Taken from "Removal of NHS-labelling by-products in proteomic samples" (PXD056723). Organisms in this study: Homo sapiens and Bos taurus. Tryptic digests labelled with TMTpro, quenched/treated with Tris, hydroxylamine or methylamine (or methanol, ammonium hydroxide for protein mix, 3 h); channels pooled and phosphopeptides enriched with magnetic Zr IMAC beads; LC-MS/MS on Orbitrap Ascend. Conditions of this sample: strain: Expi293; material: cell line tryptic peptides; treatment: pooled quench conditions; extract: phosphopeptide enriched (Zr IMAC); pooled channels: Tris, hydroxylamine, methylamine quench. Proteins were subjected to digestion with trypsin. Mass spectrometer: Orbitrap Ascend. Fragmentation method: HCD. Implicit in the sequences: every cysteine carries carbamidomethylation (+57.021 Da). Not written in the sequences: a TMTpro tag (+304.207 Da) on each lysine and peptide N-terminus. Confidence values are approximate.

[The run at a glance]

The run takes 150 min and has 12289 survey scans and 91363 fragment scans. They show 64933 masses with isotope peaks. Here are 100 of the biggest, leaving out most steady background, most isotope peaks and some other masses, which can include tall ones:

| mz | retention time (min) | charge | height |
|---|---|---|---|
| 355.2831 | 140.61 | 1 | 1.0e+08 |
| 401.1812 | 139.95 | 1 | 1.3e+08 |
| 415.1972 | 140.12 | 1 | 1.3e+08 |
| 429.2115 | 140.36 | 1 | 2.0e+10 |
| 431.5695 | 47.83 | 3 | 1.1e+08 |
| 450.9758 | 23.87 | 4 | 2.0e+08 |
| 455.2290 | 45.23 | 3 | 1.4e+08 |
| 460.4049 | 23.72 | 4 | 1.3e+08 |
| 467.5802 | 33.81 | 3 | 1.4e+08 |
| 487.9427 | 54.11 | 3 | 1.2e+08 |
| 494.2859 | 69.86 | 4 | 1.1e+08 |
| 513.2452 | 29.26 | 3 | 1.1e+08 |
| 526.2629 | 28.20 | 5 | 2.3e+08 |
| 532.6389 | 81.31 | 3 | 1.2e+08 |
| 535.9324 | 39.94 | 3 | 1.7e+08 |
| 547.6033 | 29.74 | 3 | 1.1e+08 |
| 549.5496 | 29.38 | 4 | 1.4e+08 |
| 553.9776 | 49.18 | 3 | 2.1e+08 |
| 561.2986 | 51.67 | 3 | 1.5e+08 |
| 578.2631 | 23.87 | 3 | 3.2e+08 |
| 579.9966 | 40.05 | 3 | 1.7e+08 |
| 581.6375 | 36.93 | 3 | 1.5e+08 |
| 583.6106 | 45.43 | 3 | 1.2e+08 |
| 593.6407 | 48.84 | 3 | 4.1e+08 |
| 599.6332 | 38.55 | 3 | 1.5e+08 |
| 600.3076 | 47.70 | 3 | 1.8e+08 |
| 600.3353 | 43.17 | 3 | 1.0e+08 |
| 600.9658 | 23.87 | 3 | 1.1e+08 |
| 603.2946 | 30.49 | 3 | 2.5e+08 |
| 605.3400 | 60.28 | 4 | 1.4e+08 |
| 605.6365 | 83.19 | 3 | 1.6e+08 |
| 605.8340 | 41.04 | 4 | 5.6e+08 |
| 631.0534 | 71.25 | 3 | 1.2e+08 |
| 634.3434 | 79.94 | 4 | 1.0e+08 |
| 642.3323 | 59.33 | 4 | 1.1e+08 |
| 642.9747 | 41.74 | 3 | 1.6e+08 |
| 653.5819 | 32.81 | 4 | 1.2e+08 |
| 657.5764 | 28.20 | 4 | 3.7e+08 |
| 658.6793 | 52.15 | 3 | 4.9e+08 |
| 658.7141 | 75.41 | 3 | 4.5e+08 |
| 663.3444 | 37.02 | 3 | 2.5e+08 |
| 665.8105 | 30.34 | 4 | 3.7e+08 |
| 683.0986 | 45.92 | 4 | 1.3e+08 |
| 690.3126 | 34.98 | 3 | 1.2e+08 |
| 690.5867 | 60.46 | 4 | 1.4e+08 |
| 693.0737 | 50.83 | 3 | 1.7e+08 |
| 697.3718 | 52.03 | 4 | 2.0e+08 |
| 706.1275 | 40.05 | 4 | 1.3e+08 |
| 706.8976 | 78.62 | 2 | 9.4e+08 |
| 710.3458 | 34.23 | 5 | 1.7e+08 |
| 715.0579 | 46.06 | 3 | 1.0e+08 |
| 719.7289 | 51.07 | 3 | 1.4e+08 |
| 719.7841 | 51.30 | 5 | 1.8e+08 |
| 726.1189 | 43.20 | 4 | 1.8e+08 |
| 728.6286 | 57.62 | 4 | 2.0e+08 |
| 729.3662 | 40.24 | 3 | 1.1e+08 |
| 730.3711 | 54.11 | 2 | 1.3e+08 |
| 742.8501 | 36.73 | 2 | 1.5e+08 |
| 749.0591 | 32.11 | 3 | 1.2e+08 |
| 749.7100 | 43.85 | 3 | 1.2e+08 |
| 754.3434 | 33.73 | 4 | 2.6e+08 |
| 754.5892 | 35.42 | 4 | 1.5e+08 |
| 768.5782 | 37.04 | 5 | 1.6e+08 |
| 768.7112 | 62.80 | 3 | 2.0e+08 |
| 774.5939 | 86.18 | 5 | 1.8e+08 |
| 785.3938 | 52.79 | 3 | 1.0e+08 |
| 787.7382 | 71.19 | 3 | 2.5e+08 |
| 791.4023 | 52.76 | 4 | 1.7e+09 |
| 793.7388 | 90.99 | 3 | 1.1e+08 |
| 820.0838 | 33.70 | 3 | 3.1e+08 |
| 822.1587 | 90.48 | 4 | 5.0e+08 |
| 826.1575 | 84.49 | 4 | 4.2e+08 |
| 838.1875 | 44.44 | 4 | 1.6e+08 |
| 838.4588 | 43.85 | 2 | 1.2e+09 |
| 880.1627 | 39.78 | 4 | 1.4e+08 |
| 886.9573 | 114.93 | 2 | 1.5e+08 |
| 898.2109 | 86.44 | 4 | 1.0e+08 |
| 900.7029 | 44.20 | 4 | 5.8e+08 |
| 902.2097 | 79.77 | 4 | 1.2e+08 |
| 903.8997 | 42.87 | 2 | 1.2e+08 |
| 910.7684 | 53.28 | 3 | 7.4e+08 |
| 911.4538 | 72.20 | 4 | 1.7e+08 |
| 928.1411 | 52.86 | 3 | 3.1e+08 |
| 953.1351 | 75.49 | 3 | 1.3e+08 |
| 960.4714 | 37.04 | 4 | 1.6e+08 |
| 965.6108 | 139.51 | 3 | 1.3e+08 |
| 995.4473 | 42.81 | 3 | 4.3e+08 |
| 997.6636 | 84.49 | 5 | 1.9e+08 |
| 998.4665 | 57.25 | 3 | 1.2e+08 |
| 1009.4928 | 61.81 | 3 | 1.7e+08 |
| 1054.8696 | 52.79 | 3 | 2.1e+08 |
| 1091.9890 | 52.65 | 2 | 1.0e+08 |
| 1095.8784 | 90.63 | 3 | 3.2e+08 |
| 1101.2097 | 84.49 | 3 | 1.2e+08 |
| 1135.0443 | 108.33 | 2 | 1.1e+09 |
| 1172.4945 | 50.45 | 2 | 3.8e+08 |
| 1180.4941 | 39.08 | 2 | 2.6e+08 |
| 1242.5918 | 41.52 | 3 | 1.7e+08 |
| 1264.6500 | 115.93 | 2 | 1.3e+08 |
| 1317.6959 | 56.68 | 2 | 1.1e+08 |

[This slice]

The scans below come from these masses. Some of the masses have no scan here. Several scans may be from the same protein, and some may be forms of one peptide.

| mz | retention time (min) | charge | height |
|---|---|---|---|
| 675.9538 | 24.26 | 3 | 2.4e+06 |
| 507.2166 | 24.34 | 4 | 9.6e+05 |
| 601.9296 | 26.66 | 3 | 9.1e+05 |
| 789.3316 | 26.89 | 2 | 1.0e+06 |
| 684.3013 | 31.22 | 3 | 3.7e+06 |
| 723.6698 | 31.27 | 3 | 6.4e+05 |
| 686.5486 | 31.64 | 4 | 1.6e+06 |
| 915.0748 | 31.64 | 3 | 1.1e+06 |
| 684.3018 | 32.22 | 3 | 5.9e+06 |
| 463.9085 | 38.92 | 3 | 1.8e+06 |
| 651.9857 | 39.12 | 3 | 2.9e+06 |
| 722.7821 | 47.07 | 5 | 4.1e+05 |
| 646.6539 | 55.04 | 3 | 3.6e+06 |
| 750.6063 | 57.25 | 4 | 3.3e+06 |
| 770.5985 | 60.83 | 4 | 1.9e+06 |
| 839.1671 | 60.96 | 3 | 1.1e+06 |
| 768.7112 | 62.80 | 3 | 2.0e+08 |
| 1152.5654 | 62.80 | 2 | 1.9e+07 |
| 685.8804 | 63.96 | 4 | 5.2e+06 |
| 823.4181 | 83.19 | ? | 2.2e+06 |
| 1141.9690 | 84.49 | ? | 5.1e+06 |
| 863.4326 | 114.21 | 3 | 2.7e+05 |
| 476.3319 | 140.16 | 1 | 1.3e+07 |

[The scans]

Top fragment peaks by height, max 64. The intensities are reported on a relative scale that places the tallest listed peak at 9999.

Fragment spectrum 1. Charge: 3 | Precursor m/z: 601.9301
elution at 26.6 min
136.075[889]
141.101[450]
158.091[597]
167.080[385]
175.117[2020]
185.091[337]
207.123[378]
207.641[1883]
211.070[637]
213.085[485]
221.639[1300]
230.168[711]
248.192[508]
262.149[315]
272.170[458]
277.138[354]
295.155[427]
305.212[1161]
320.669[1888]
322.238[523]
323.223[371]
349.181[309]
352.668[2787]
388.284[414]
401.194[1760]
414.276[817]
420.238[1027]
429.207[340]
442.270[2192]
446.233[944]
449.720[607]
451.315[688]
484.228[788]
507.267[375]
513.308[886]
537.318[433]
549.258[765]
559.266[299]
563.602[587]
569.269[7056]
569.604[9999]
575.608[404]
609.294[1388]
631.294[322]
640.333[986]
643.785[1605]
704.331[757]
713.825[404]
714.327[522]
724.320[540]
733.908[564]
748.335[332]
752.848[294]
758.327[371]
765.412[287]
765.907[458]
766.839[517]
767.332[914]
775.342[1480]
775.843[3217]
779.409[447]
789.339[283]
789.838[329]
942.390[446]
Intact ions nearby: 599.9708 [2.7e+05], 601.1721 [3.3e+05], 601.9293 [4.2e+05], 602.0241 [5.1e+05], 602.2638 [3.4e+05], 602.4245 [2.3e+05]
Candidates:
- DSYS[+79.9663]SRDYPSSR: likely
- DSYSS[+79.9663]RDYPSSR: unlikely
Positional isomers that this scan does not fully resolve.
Source protein: RNA-binding motif protein, X chromosome (RBMX, P38159) (or a close relative)
Fragment matches, taking the likeliest candidate: y1 (175.117), y2 (262.149), y3 (349.181), y4 (446.233), y5 (609.294), y6 (724.320), y8++ (484.228), b1 (420.238), b2 (507.267), y1-NH3 (158.091), y4-NH3 (429.207), y11-H3PO4++ (643.785), b7-H3PO4++ (549.258), precursor-H3PO4+++ (569.269), imm(Y) (136.075), cleaved tag (305.212), precursor-H3PO4+++ isotope (569.604)

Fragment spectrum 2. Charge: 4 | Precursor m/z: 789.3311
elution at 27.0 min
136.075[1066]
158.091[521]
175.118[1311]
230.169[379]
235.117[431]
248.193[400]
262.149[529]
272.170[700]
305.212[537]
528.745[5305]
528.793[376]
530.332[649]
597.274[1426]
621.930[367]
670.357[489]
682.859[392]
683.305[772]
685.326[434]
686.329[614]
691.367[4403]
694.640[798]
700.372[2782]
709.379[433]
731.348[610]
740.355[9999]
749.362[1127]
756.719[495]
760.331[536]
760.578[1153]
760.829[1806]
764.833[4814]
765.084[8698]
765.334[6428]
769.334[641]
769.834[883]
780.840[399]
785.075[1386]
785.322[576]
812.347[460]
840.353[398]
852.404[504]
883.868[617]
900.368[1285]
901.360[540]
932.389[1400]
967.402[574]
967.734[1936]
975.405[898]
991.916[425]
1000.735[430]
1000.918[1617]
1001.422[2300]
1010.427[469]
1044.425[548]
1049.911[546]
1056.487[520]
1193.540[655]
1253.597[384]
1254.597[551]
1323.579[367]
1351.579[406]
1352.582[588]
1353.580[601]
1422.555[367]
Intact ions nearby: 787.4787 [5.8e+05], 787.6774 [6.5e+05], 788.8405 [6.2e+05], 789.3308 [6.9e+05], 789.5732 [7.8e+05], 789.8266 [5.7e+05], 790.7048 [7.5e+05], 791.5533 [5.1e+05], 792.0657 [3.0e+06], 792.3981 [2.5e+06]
Candidates:
- DRDYSDHPSGGSYRDS[+79.9663]YESYGNSR: likely
- DRDYSDHPSGGS[+79.9663]YRDSYESYGNSR: unlikely
- DRDYSDHPS[+79.9663]GGSYRDSYESYGNSR: unlikely
Positional isomers that this scan does not fully resolve.
Source protein: RNA-binding motif protein, X chromosome (RBMX, P38159) (or a close relative)
Fragment matches, taking the likeliest candidate: y1 (175.118), y2 (262.149), y6 (683.305), y7 (812.347), y8 (975.405), y18++ (1049.911), b3 (691.367), b6 (1056.487), b6++ (528.745), b7 (1193.540), b7++ (597.274), y1-NH3 (158.091), y9-H3PO4 (1044.425), y15-H3PO4++ (840.353), y16-H3PO4++ (883.868), y17-H3PO4++ (932.389), y18-H3PO4++ (1000.918), b12-H2O++ (780.840), precursor-H3PO4++++ (764.833), precursor-NH3++++ (785.075), imm(Y) (136.075), cleaved tag (305.212), precursor-H3PO4++++ isotope (765.084), precursor-H3PO4++++ 2nd isotope (765.334), precursor-NH3++++ isotope (785.322), y18-H3PO4++ isotope (1001.422)

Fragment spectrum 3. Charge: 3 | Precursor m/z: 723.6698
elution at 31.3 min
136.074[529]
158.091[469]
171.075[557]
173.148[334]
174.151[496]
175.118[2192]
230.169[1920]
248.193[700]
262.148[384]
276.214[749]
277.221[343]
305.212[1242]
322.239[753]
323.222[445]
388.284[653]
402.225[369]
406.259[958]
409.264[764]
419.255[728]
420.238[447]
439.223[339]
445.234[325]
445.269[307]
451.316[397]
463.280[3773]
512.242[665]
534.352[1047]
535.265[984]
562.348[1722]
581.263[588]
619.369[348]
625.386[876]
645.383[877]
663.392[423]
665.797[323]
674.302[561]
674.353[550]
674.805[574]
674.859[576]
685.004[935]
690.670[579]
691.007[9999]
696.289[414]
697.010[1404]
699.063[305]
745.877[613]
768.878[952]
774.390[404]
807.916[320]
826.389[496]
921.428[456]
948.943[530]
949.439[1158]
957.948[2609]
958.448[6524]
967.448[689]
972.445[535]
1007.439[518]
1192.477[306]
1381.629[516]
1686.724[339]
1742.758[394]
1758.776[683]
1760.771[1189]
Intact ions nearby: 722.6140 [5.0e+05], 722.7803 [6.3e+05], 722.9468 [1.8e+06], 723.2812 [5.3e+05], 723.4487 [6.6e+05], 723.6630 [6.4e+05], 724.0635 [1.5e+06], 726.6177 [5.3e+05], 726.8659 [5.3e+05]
Candidates:
- DDGYSTKDS[+79.9663]YSSR: probable
Source protein: RNA-binding motif protein, X chromosome (RBMX, P38159) (or a close relative)
Fragment matches: y1 (175.118), y2 (262.148), y4 (512.242), b1 (420.238), b2 (535.265), b8++ (745.877), y1-NH3 (158.091), y5-H3PO4 (581.263), y6-H3PO4 (696.289), y11-H3PO4++ (768.878), y12-H3PO4++ (826.389), b12-H3PO4++ (948.943), precursor-H3PO4+++ (691.007), imm(Y) (136.074), cleaved tag (305.212), b12-H3PO4++ isotope (949.439)

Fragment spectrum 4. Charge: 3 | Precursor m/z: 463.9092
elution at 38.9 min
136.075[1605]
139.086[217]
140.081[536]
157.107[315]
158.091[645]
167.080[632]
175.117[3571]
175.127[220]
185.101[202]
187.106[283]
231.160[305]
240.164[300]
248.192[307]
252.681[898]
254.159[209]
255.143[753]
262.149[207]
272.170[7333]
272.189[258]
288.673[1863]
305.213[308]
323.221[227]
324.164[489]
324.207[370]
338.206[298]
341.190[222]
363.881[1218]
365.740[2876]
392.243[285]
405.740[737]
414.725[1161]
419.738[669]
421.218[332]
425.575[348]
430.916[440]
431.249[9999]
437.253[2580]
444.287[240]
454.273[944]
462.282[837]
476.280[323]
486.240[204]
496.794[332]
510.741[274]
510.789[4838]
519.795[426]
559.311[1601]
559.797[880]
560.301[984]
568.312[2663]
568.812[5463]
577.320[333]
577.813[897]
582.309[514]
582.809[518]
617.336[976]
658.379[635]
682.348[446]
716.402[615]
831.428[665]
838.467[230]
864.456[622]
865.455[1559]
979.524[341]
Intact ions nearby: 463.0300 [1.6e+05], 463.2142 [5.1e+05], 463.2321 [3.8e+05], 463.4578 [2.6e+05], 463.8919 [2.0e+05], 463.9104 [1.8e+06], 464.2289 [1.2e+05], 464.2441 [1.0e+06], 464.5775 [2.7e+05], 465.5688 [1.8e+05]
Candidates:
- RDVYLS[+79.9663]PR: confident
Source protein: RNA-binding motif protein, X chromosome (RBMX, P38159) (or a close relative)
Fragment matches: y1 (175.117), y2 (272.170), b1++ (231.160), b2++ (288.673), b3++ (338.206), b4 (838.467), b4++ (419.738), b5++ (476.280), y1-H2O (157.107), y1-NH3 (158.091), y2-H2O (254.159), y2-NH3 (255.143), y3-H3PO4 (341.190), y4-H3PO4 (454.273), y5-H3PO4 (617.336), y6-H3PO4 (716.402), y7-H3PO4 (831.428), b2-NH3 (559.311), b3-NH3 (658.379), b6-H3PO4++ (510.789), precursor-H3PO4+++ (431.249), imm(Y) (136.075), cleaved tag (305.213)

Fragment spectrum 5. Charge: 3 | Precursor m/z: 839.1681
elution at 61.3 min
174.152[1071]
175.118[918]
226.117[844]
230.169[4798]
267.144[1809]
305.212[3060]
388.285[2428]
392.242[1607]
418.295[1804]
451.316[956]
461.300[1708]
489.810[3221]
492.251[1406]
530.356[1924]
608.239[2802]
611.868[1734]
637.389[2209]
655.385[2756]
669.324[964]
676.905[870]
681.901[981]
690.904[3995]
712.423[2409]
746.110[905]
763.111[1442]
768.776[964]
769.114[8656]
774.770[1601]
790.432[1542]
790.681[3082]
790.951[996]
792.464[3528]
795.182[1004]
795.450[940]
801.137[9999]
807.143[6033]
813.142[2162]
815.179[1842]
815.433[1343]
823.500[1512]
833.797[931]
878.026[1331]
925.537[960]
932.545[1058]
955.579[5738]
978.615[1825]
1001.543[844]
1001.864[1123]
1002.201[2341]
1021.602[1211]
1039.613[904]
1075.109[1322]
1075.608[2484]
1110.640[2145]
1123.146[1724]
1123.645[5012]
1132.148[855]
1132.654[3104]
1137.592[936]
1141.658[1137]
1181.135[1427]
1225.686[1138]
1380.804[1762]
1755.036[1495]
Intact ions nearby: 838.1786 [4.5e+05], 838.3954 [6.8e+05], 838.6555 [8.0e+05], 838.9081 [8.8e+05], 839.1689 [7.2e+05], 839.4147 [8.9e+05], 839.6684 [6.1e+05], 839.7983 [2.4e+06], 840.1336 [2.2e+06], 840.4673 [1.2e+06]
Candidates:
- RKNQSGTVFRPGQK: possible
Source protein: Peroxisomal ATPase PEX1 (PEX1, E1BPU3, Bos taurus), if the peptide is right
Fragment matches: y1 (451.316), b5++ (611.868), b7 (1380.804), b7++ (690.904), b7-H2O++ (681.901), cleaved tag (305.212)

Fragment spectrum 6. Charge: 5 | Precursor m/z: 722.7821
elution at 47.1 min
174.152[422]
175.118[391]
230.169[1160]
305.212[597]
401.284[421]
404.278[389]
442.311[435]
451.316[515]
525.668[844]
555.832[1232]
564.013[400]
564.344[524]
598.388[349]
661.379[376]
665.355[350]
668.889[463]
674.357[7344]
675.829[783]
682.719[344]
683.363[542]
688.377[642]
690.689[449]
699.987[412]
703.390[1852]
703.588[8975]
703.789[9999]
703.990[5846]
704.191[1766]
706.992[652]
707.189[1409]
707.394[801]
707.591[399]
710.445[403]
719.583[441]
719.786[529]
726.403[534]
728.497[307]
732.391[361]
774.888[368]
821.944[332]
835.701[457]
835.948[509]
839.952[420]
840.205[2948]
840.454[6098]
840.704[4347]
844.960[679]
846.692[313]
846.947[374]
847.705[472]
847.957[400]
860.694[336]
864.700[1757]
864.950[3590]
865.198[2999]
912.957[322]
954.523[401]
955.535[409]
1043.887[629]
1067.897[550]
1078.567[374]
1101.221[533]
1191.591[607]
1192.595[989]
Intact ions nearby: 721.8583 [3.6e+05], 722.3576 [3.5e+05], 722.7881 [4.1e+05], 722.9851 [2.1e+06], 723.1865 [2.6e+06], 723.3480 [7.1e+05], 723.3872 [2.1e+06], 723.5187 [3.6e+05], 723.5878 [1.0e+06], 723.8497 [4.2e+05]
Candidates:
- IDSSFIPSLWTMIGSIFS[+79.9663]SGSEKK: unlikely
- IDSSFIPS[+79.9663]LWTMIGSIFSSGSEKK: unlikely
- IDSSFIPSLWTMIGSIFSSGS[+79.9663]EKK: unlikely
- IDSSFIPSLWTMIGSIFSS[+79.9663]GSEKK: unlikely
Positional isomers that this scan does not fully resolve.
Source protein: Peroxisomal ATPase PEX1 (PEX1, E1BPU3, Bos taurus), if the peptide is right
Fragment matches, taking the likeliest candidate: y1 (451.316), y2++ (442.311), y9++ (835.948), b4 (707.394), y12-H2O++ (955.535), cleaved tag (305.212)

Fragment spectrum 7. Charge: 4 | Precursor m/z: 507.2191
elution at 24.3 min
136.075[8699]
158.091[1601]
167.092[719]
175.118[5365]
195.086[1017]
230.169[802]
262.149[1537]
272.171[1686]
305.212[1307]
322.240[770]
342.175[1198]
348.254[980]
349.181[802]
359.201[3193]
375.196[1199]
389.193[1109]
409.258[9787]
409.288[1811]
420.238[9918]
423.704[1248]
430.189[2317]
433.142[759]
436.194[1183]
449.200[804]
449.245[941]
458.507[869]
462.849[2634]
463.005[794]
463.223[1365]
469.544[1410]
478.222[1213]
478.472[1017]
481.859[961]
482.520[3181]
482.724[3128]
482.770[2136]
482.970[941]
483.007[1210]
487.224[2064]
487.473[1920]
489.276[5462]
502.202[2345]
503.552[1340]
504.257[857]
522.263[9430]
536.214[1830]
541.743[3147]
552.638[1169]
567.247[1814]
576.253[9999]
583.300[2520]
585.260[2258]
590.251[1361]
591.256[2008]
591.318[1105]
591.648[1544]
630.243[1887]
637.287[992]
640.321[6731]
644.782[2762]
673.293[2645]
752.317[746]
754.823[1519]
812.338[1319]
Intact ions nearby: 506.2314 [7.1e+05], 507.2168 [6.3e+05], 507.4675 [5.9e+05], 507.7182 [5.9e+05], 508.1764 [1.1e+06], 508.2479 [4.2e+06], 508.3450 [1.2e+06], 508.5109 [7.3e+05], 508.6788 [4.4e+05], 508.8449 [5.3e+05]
Candidates:
- DYGHS[+79.9663]SSRDDYPSR: probable
Source protein: RNA-binding motif protein, X chromosome (RBMX, P38159) (or a close relative)
Fragment matches: y1 (175.118), y2 (262.149), y3 (359.201), y4 (522.263), y5 (637.287), y6 (752.317), y9++ (541.743), y11+++ (462.849), y12+++ (481.859), y13+++ (536.214), b1 (420.238), b2 (583.300), b3 (640.321), b4++ (389.193), b10+++ (502.202), y1-NH3 (158.091), y3-NH3 (342.175), y4-H2O (504.257), y10-H3PO4++ (576.253), y11-H3PO4++ (644.782), y12-H3PO4++ (673.293), y13-H3PO4++ (754.823), b5-H3PO4++ (423.704), precursor-H3PO4++++ (482.724), internal GH-CO (167.092), internal GH (195.086), imm(Y) (136.075), cleaved tag (305.212), precursor-H3PO4++++ isotope (482.970)

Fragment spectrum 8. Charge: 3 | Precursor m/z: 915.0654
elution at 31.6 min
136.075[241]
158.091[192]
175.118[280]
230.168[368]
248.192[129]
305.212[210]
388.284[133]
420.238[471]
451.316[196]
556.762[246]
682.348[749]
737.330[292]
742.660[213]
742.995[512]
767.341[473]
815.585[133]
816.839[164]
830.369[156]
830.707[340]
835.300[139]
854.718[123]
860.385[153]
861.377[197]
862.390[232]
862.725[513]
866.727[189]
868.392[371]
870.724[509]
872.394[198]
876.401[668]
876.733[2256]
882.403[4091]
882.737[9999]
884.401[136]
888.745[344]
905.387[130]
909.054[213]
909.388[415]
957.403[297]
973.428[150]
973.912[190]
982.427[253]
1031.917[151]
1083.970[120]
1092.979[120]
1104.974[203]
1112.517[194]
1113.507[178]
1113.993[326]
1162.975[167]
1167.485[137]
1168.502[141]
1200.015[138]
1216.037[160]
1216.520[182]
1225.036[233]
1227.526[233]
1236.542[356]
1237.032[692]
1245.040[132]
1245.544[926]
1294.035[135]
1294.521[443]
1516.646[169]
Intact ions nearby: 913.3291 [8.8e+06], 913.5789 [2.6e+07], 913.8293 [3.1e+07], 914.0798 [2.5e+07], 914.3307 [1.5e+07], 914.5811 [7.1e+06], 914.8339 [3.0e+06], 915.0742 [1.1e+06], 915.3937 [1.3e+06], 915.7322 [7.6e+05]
Candidates:
- DGYGGSRDS[+79.9663]YSSSRSDLYSSGR: unlikely
- DGYGGSRDSYSSS[+79.9663]RSDLYSSGR: unlikely
- DGYGGSRDSYSS[+79.9663]SRSDLYSSGR: unlikely
- DGYGGSRDSYS[+79.9663]SSRSDLYSSGR: unlikely
Positional isomers that this scan does not fully resolve.
Source protein: RNA-binding motif protein, X chromosome (RBMX, P38159)
Fragment matches, taking the likeliest candidate: y1 (175.118), y6 (682.348), y8 (884.401), b1 (420.238), b8 (1112.517), b8++ (556.762), b15++ (973.912), y1-NH3 (158.091), y14-H3PO4++ (767.341), b16-H3PO4++ (982.427), precursor-H3PO4+++ (882.403), precursor-H2O+++ (909.054), precursor-NH3+++ (909.388), imm(Y) (136.075), cleaved tag (305.212), precursor-H3PO4+++ isotope (882.737)

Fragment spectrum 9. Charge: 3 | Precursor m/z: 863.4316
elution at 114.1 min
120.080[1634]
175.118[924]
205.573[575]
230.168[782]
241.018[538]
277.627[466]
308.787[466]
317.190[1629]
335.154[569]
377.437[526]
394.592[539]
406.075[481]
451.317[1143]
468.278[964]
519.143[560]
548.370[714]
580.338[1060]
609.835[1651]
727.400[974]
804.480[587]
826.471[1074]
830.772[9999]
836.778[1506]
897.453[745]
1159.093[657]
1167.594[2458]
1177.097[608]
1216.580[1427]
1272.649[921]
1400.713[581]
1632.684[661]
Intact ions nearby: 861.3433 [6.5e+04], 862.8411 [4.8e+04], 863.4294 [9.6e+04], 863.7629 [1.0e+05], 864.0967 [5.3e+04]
Candidates:
- GFAFVTFES[+79.9663]PADAKDAAR: probable
- GFAFVT[+79.9663]FESPADAKDAAR: unlikely
Positional isomers that this scan does not fully resolve.
Source protein: RNA-binding motif protein, X chromosome (RBMX, P38159) (or a close relative)
Fragment matches, taking the likeliest candidate: y1 (175.118), y3 (317.190), y6++ (468.278), y9++ (609.835), b3 (580.338), b4 (727.400), b5 (826.471), b9-H3PO4 (1272.649), precursor-H3PO4+++ (830.772), imm(F) (120.080)

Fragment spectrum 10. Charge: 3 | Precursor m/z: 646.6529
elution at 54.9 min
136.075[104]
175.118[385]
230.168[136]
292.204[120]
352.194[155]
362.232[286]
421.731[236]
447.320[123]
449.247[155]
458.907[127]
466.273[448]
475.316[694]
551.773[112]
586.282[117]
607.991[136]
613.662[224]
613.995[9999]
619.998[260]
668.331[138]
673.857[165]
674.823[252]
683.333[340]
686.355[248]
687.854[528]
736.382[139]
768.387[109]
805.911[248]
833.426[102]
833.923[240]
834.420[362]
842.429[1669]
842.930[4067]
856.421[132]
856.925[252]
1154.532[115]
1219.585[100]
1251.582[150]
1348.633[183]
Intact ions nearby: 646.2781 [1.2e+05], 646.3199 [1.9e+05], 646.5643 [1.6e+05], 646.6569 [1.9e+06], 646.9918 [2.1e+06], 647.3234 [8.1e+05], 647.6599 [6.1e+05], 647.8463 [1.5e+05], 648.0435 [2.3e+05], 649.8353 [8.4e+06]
Candidates:
- GLPPS[+79.9663]MERGYPPPR: confident
Source protein: RNA-binding motif protein, X chromosome (RBMX, P38159)
Fragment matches: y1 (175.118), y4 (466.273), y6 (686.355), y7++ (421.731), y9++ (551.773), b1 (362.232), b2 (475.316), y3-NH3 (352.194), y4-NH3 (449.247), y10-H3PO4++ (586.282), y12-H3PO4++ (683.333), b10-H3PO4++ (687.854), b11-H3PO4++ (736.382), b13-H3PO4++ (833.426), a2 (447.320), precursor-H3PO4+++ (613.995), imm(Y) (136.075)

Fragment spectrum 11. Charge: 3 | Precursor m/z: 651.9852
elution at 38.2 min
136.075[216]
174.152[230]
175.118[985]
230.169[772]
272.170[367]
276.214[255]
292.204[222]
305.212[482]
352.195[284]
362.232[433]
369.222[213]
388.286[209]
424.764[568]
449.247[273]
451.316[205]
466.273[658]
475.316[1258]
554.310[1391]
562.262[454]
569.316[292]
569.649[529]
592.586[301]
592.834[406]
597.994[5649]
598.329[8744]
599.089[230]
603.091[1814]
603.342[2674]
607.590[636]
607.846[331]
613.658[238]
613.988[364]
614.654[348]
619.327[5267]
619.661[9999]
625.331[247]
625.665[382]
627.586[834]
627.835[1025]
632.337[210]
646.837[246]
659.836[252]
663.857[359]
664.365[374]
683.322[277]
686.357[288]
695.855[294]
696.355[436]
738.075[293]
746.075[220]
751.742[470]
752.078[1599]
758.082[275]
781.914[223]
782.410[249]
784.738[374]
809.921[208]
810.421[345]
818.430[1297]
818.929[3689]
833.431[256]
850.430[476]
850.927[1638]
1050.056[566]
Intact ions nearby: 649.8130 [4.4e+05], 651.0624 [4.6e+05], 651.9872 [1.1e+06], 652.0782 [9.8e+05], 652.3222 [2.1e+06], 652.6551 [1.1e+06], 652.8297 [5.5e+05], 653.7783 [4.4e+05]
Compared with scan 10, the neutral mass is about 16.00 Da heavier. The peaks in common include scan 10's b1, b2, y1, y4 and y6.
Candidates:
- GLPPS[+79.9663]M[+15.9949]ERGYPPPR: confident
Source protein: RNA-binding motif protein, X chromosome (RBMX, P38159)
Fragment matches: y1 (175.118), y2 (272.170), y3 (369.222), y4 (466.273), y6 (686.357), b1 (362.232), b2 (475.316), y3-NH3 (352.195), y4-NH3 (449.247), b10-H3PO4++ (695.855), precursor-H3PO4+++ (619.327), imm(Y) (136.075), cleaved tag (305.212), precursor-H3PO4+++ isotope (619.661), b10-H3PO4++ isotope (696.355)

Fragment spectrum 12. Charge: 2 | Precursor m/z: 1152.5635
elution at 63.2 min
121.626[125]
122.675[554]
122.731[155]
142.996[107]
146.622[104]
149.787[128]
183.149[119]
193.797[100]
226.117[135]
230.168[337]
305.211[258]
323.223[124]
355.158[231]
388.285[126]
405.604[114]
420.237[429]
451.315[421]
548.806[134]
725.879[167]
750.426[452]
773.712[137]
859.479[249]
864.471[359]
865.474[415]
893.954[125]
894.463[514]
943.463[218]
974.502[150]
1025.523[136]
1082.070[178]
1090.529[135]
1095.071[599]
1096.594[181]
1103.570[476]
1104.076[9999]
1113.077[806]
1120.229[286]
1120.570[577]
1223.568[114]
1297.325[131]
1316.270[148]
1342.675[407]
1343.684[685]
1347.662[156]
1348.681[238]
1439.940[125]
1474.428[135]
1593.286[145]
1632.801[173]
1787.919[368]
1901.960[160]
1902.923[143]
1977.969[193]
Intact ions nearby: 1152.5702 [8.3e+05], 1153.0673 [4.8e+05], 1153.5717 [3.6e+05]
Candidates:
- DVYLS[+79.9663]PRDDGYSTK: probable
Source protein: RNA-binding motif protein, X chromosome (RBMX, P38159) (or a close relative)
Fragment matches: y1 (451.315), y5 (859.479), y6 (974.502), y9 (1342.675), b1 (420.237), y13-H3PO4++ (893.954), b5-H3PO4 (864.471), b9-H3PO4 (1347.662), precursor-H3PO4++ (1103.570), cleaved tag (305.211)

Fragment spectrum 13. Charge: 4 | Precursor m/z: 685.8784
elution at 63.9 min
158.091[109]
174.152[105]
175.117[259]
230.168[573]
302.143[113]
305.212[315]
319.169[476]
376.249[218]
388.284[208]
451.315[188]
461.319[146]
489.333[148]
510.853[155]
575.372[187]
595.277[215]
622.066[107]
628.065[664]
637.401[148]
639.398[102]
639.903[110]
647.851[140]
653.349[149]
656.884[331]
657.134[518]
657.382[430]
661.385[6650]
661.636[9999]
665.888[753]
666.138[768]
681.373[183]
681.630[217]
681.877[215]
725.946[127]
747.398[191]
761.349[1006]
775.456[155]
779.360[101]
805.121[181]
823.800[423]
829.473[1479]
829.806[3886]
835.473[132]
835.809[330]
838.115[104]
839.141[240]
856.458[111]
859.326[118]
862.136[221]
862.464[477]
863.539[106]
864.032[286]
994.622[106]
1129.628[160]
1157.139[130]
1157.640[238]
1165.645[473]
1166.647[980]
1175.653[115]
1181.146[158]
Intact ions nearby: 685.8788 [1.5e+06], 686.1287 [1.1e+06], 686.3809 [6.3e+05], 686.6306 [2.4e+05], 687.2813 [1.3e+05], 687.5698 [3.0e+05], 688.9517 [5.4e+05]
Candidates:
- AIKVEQATKPS[+79.9663]FESGR: probable
- AIKVEQAT[+79.9663]KPSFESGR: unlikely
Positional isomers that this scan does not fully resolve.
Source protein: RNA-binding motif protein, X chromosome (RBMX, P38159)
Fragment matches, taking the likeliest candidate: y1 (175.117), y3 (319.169), y5 (595.277), y7 (859.326), b1 (376.249), b2 (489.333), b3++ (461.319), b4++ (510.853), b5++ (575.372), b6++ (639.398), b9+++ (628.065), y1-NH3 (158.091), y3-NH3 (302.143), y7-H3PO4 (761.349), y9-H3PO4++ (647.851), y11-H3PO4++ (747.398), precursor-H3PO4++++ (661.385), precursor-H2O++++ (681.373), precursor-NH3++++ (681.630), cleaved tag (305.212), b6++ isotope (639.903), precursor-H3PO4++++ isotope (661.636), precursor-NH3++++ isotope (681.877)

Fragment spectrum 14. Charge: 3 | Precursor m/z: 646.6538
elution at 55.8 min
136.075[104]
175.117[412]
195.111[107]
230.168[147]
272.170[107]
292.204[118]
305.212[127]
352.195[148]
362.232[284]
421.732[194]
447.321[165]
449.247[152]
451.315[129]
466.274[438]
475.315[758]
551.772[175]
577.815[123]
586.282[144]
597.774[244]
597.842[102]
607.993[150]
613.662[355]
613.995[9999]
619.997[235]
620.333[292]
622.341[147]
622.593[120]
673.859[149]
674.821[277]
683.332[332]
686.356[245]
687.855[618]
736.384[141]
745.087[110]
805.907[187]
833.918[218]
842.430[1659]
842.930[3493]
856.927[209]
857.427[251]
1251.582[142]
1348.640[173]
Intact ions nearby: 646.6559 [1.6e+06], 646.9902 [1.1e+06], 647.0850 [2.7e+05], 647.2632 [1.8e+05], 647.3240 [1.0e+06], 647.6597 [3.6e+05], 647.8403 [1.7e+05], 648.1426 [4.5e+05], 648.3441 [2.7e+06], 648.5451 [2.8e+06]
The same precursor as scan 10. Shared peaks include that scan's b1, b2, y1, y4, y6, y7++ and y9++.
Candidates:
- GLPPS[+79.9663]MERGYPPPR: confident
Source protein: RNA-binding motif protein, X chromosome (RBMX, P38159)
Fragment matches: y1 (175.117), y2 (272.170), y4 (466.274), y6 (686.356), y7++ (421.732), y9++ (551.772), b1 (362.232), b2 (475.315), y3-NH3 (352.195), y4-NH3 (449.247), y10-H3PO4++ (586.282), y12-H3PO4++ (683.332), b8-H3PO4++ (577.815), b10-H3PO4++ (687.855), b11-H3PO4++ (736.384), a2 (447.321), precursor-H3PO4+++ (613.995), internal PP (195.111), imm(Y) (136.075), cleaved tag (305.212)

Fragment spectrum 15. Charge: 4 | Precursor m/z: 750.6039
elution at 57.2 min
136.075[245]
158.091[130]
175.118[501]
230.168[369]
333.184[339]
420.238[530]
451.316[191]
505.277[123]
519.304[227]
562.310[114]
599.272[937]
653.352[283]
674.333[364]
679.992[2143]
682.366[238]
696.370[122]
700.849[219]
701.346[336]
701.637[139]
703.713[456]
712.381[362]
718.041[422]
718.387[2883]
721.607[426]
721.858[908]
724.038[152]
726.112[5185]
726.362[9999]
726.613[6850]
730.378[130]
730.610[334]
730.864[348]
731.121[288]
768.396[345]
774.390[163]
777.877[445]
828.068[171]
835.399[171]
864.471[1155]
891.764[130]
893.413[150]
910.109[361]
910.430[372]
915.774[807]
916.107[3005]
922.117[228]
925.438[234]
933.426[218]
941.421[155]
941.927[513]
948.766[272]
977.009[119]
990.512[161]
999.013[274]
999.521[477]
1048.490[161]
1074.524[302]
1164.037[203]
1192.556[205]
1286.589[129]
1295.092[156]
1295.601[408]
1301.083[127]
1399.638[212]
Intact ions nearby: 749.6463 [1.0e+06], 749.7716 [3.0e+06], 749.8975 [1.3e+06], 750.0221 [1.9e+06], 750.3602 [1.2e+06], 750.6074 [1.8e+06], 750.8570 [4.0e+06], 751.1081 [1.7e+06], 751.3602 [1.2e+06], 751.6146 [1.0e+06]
Candidates:
- DVYLS[+79.9663]PRDDGYSTKDSYSSR: probable
Source protein: RNA-binding motif protein, X chromosome (RBMX, P38159) (or a close relative)
Fragment matches: y1 (175.118), y5 (599.272), y11++ (777.877), y12++ (835.399), y15+++ (679.992), b1 (420.238), b2 (519.304), b3 (682.366), y1-NH3 (158.091), b5-H3PO4 (864.471), b9-H3PO4++ (674.333), b15-NH3++ (1192.556), precursor-H3PO4++++ (726.112), imm(Y) (136.075), precursor-H3PO4++++ isotope (726.362), precursor-H3PO4++++ 2nd isotope (726.613)

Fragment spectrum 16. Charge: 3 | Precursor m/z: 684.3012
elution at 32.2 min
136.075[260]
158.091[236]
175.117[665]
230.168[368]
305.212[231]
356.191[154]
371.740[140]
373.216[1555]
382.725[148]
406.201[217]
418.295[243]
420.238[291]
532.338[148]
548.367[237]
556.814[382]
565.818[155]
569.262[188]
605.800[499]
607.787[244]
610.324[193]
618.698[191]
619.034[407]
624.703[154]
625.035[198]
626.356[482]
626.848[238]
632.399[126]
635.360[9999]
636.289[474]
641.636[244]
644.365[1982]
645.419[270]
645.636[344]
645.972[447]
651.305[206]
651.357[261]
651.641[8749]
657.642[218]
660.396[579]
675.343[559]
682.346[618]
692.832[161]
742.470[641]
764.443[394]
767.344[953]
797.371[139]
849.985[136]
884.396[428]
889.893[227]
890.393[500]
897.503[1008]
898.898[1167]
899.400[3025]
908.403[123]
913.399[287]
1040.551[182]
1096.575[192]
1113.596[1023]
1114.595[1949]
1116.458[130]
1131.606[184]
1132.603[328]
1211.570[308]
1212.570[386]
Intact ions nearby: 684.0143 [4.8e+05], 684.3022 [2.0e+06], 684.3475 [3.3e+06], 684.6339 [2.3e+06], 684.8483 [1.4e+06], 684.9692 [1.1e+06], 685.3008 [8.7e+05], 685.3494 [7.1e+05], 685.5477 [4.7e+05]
Candidates:
- DS[+79.9663]YSSSRSDLYSSGR: likely
- DSYS[+79.9663]SSRSDLYSSGR: unlikely
Positional isomers that this scan does not fully resolve.
Source protein: RNA-binding motif protein, X chromosome (RBMX, P38159)
Fragment matches, taking the likeliest candidate: y1 (175.117), y4 (406.201), y5 (569.262), y6 (682.346), y7 (797.371), y8 (884.396), y11++ (607.787), y12++ (651.305), b1 (420.238), y1-NH3 (158.091), y14-H3PO4++ (767.344), b9-H3PO4++ (636.289), b10-H3PO4++ (692.832), precursor-H3PO4+++ (651.641), imm(Y) (136.075), cleaved tag (305.212)

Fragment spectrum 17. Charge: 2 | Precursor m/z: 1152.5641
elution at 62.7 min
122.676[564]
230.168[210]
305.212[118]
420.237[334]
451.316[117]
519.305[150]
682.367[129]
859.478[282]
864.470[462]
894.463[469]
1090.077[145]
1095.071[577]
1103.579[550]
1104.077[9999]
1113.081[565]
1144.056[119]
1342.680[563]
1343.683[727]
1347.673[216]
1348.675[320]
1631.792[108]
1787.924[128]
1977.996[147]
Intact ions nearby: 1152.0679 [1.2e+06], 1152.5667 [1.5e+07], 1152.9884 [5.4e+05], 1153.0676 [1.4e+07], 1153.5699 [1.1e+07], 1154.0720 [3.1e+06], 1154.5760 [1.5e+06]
Same precursor as scan 12 and at about the same time. Recurring here: that scan's b1, y1, y5 and y9.
Candidates:
- DVYLS[+79.9663]PRDDGYSTK: probable
Source protein: RNA-binding motif protein, X chromosome (RBMX, P38159) (or a close relative)
Fragment matches: y1 (451.316), y5 (859.478), y9 (1342.680), b1 (420.237), b2 (519.305), b3 (682.367), b5-H3PO4 (864.470), b9-H3PO4 (1347.673), precursor-H3PO4++ (1103.579), precursor-NH3++ (1144.056), cleaved tag (305.212), y9 isotope (1343.683), b9-H3PO4 isotope (1348.675)

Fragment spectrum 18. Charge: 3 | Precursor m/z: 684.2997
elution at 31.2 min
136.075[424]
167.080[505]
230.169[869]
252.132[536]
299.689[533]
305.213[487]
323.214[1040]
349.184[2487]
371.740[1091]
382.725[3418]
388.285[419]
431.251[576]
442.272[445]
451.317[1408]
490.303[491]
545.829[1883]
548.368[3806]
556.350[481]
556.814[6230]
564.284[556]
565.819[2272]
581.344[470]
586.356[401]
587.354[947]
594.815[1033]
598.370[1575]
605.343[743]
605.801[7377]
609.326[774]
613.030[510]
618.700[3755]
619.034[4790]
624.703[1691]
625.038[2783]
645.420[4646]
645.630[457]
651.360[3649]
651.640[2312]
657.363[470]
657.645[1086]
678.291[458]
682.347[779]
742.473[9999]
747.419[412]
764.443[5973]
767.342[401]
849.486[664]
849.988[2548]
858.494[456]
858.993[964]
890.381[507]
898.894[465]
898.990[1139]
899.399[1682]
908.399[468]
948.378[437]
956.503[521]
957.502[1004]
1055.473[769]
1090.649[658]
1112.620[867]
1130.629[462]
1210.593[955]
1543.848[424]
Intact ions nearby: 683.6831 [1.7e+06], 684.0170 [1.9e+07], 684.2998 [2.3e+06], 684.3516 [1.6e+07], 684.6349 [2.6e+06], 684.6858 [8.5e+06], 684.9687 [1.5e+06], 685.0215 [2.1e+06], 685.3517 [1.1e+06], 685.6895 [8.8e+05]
Candidates:
- DSY[+79.9663]SSSRSDLYSSGR: unlikely
- DS[+79.9663]YSSSRSDLYSSGR: unlikely
- DSYS[+79.9663]SSRSDLYSSGR: unlikely
- DSYSS[+79.9663]SRSDLYSSGR: unlikely
Positional isomers that this scan does not fully resolve.
Source protein: RNA-binding motif protein, X chromosome (RBMX, P38159), if the peptide is right
Fragment matches, taking the likeliest candidate: y6 (682.347), y10++ (564.284), precursor-H3PO4+++ (651.640), precursor-H2O+++ (678.291), imm(Y) (136.075), cleaved tag (305.213)

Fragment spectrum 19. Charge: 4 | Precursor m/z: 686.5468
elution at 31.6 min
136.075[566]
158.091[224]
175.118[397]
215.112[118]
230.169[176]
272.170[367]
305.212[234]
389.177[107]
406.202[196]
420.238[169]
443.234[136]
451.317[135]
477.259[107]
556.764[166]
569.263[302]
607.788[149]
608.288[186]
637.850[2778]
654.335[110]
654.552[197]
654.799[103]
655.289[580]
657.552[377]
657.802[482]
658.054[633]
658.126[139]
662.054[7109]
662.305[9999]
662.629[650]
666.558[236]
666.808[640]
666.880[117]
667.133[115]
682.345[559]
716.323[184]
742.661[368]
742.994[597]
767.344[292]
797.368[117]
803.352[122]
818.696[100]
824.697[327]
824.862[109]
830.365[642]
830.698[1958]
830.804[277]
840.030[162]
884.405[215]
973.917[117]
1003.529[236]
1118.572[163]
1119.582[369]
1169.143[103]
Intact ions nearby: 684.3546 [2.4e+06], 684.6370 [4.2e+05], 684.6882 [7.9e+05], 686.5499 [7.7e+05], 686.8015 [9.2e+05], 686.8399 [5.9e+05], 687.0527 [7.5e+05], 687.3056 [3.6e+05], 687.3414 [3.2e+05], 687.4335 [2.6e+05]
Candidates:
- DGYGGSRDSYS[+79.9663]SSRSDLYSSGR: possible
- DGYGGSRDS[+79.9663]YSSSRSDLYSSGR: possible
Positional isomers that this scan does not fully resolve.
Source protein: RNA-binding motif protein, X chromosome (RBMX, P38159)
Fragment matches, taking the likeliest candidate: y1 (175.118), y4 (406.202), y5 (569.263), y6 (682.345), y7 (797.368), y8 (884.405), y11++ (607.788), b1 (420.238), b2 (477.259), b8++ (556.764), y1-NH3 (158.091), y2-NH3 (215.112), y4-NH3 (389.177), y14-H3PO4++ (767.344), y15-H3PO4++ (824.862), b11-H3PO4++ (716.323), b13-H3PO4++ (803.352), precursor-H3PO4++++ (662.054), imm(Y) (136.075), cleaved tag (305.212), y11++ isotope (608.288), precursor-H3PO4++++ isotope (662.305)

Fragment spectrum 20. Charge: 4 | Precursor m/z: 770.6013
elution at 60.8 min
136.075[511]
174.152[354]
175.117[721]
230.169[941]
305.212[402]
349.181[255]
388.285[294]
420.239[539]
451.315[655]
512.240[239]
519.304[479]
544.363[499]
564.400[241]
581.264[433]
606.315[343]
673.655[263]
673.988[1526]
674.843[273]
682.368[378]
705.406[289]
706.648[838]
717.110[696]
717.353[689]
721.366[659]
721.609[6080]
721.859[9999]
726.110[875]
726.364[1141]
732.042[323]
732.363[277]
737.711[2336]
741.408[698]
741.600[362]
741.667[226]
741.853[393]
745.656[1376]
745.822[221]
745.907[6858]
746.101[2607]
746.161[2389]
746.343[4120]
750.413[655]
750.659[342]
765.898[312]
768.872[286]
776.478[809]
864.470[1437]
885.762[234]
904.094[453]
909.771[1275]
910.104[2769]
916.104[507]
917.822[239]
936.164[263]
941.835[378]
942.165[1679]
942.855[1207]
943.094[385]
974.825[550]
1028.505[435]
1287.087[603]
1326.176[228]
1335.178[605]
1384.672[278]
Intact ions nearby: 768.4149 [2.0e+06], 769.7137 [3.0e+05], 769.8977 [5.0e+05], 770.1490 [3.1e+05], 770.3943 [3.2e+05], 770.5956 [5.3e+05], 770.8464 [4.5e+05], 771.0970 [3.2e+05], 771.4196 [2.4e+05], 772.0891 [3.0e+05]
Against scan 15, this peptide measures about 79.99 Da heavier. Recurring here: scan 15's b1, b2, b3 and y1. Shifted by that mass, divided by the ion's charge: scan 15's y15+++ to 706.648.
Candidates:
- DVYLS[+79.9663]PRDDGYSTKDS[+79.9663]YSSR: likely
- DVYLS[+79.9663]PRDDGYS[+79.9663]TKDSYSSR: unlikely
Positional isomers that this scan does not fully resolve.
Source protein: RNA-binding motif protein, X chromosome (RBMX, P38159) (or a close relative), if the peptide is right
Fragment matches, taking the likeliest candidate: y1 (175.117), y3 (349.181), y4 (512.240), y15+++ (706.648), b1 (420.239), b2 (519.304), b3 (682.368), y5-H3PO4 (581.264), y11-H3PO4++ (768.872), b5-H3PO4 (864.470), precursor-H3PO4++++ (746.101), imm(Y) (136.075), cleaved tag (305.212)

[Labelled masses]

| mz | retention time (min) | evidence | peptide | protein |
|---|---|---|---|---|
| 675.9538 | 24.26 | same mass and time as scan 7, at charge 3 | DYGHS[+79.9663]SSRDDYPSR | RBMX (or a close relative) |
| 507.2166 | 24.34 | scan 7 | DYGHS[+79.9663]SSRDDYPSR | RBMX (or a close relative) |
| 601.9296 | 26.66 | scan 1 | DSYS[+79.9663]SRDYPSSR (site uncertain) | RBMX (or a close relative) |
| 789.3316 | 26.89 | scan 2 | DRDYSDHPSGGSYRDS[+79.9663]YESYGNSR (site uncertain) | RBMX (or a close relative) |
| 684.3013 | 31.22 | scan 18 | DSY[+79.9663]SSSRSDLYSSGR (only a guess) | RBMX, if the peptide is right |
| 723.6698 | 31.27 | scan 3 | DDGYSTKDS[+79.9663]YSSR | RBMX (or a close relative) |
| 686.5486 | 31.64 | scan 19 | DGYGGSRDSYS[+79.9663]SSRSDLYSSGR (site uncertain) | RBMX |
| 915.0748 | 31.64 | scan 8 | DGYGGSRDS[+79.9663]YSSSRSDLYSSGR (site uncertain) | RBMX |
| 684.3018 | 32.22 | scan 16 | DS[+79.9663]YSSSRSDLYSSGR (site uncertain) | RBMX |
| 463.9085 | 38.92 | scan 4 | RDVYLS[+79.9663]PR | RBMX (or a close relative) |
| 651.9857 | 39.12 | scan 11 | GLPPS[+79.9663]M[+15.9949]ERGYPPPR | RBMX |
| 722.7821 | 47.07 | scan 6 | IDSSFIPSLWTMIGSIFS[+79.9663]SGSEKK (only a guess) | PEX1, if the peptide is right |
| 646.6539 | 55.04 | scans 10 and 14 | GLPPS[+79.9663]MERGYPPPR | RBMX |
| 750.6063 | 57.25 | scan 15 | DVYLS[+79.9663]PRDDGYSTKDSYSSR | RBMX (or a close relative) |
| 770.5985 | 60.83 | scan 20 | DVYLS[+79.9663]PRDDGYSTKDS[+79.9663]YSSR (uncertain) | RBMX (or a close relative), if the peptide is right |
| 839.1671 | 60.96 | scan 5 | RKNQSGTVFRPGQK (uncertain) | PEX1, if the peptide is right |
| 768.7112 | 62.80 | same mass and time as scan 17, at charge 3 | DVYLS[+79.9663]PRDDGYSTK | RBMX (or a close relative) |
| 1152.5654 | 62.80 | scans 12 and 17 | DVYLS[+79.9663]PRDDGYSTK | RBMX (or a close relative) |
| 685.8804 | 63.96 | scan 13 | AIKVEQATKPS[+79.9663]FESGR (site uncertain) | RBMX |
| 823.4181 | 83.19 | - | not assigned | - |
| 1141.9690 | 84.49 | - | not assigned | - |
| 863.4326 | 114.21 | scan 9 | GFAFVTFES[+79.9663]PADAKDAAR (site uncertain) | RBMX (or a close relative) |
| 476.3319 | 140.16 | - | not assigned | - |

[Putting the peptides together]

- Scans 1, 2, 3, 4, 7, 8, 9, 10, 11, 12, 13, 14, 15, 16, 17 and 19: 12 peptides of RNA-binding motif protein, X chromosome (RBMX, P38159). These scans cover residues 50-67, 78-93, 203-229, 245-258, 269-292, 318-339 and 348-361 of its 391 residues. 8 of the peptides could also come from a close relative. Scans 18 and 20 may belong here too.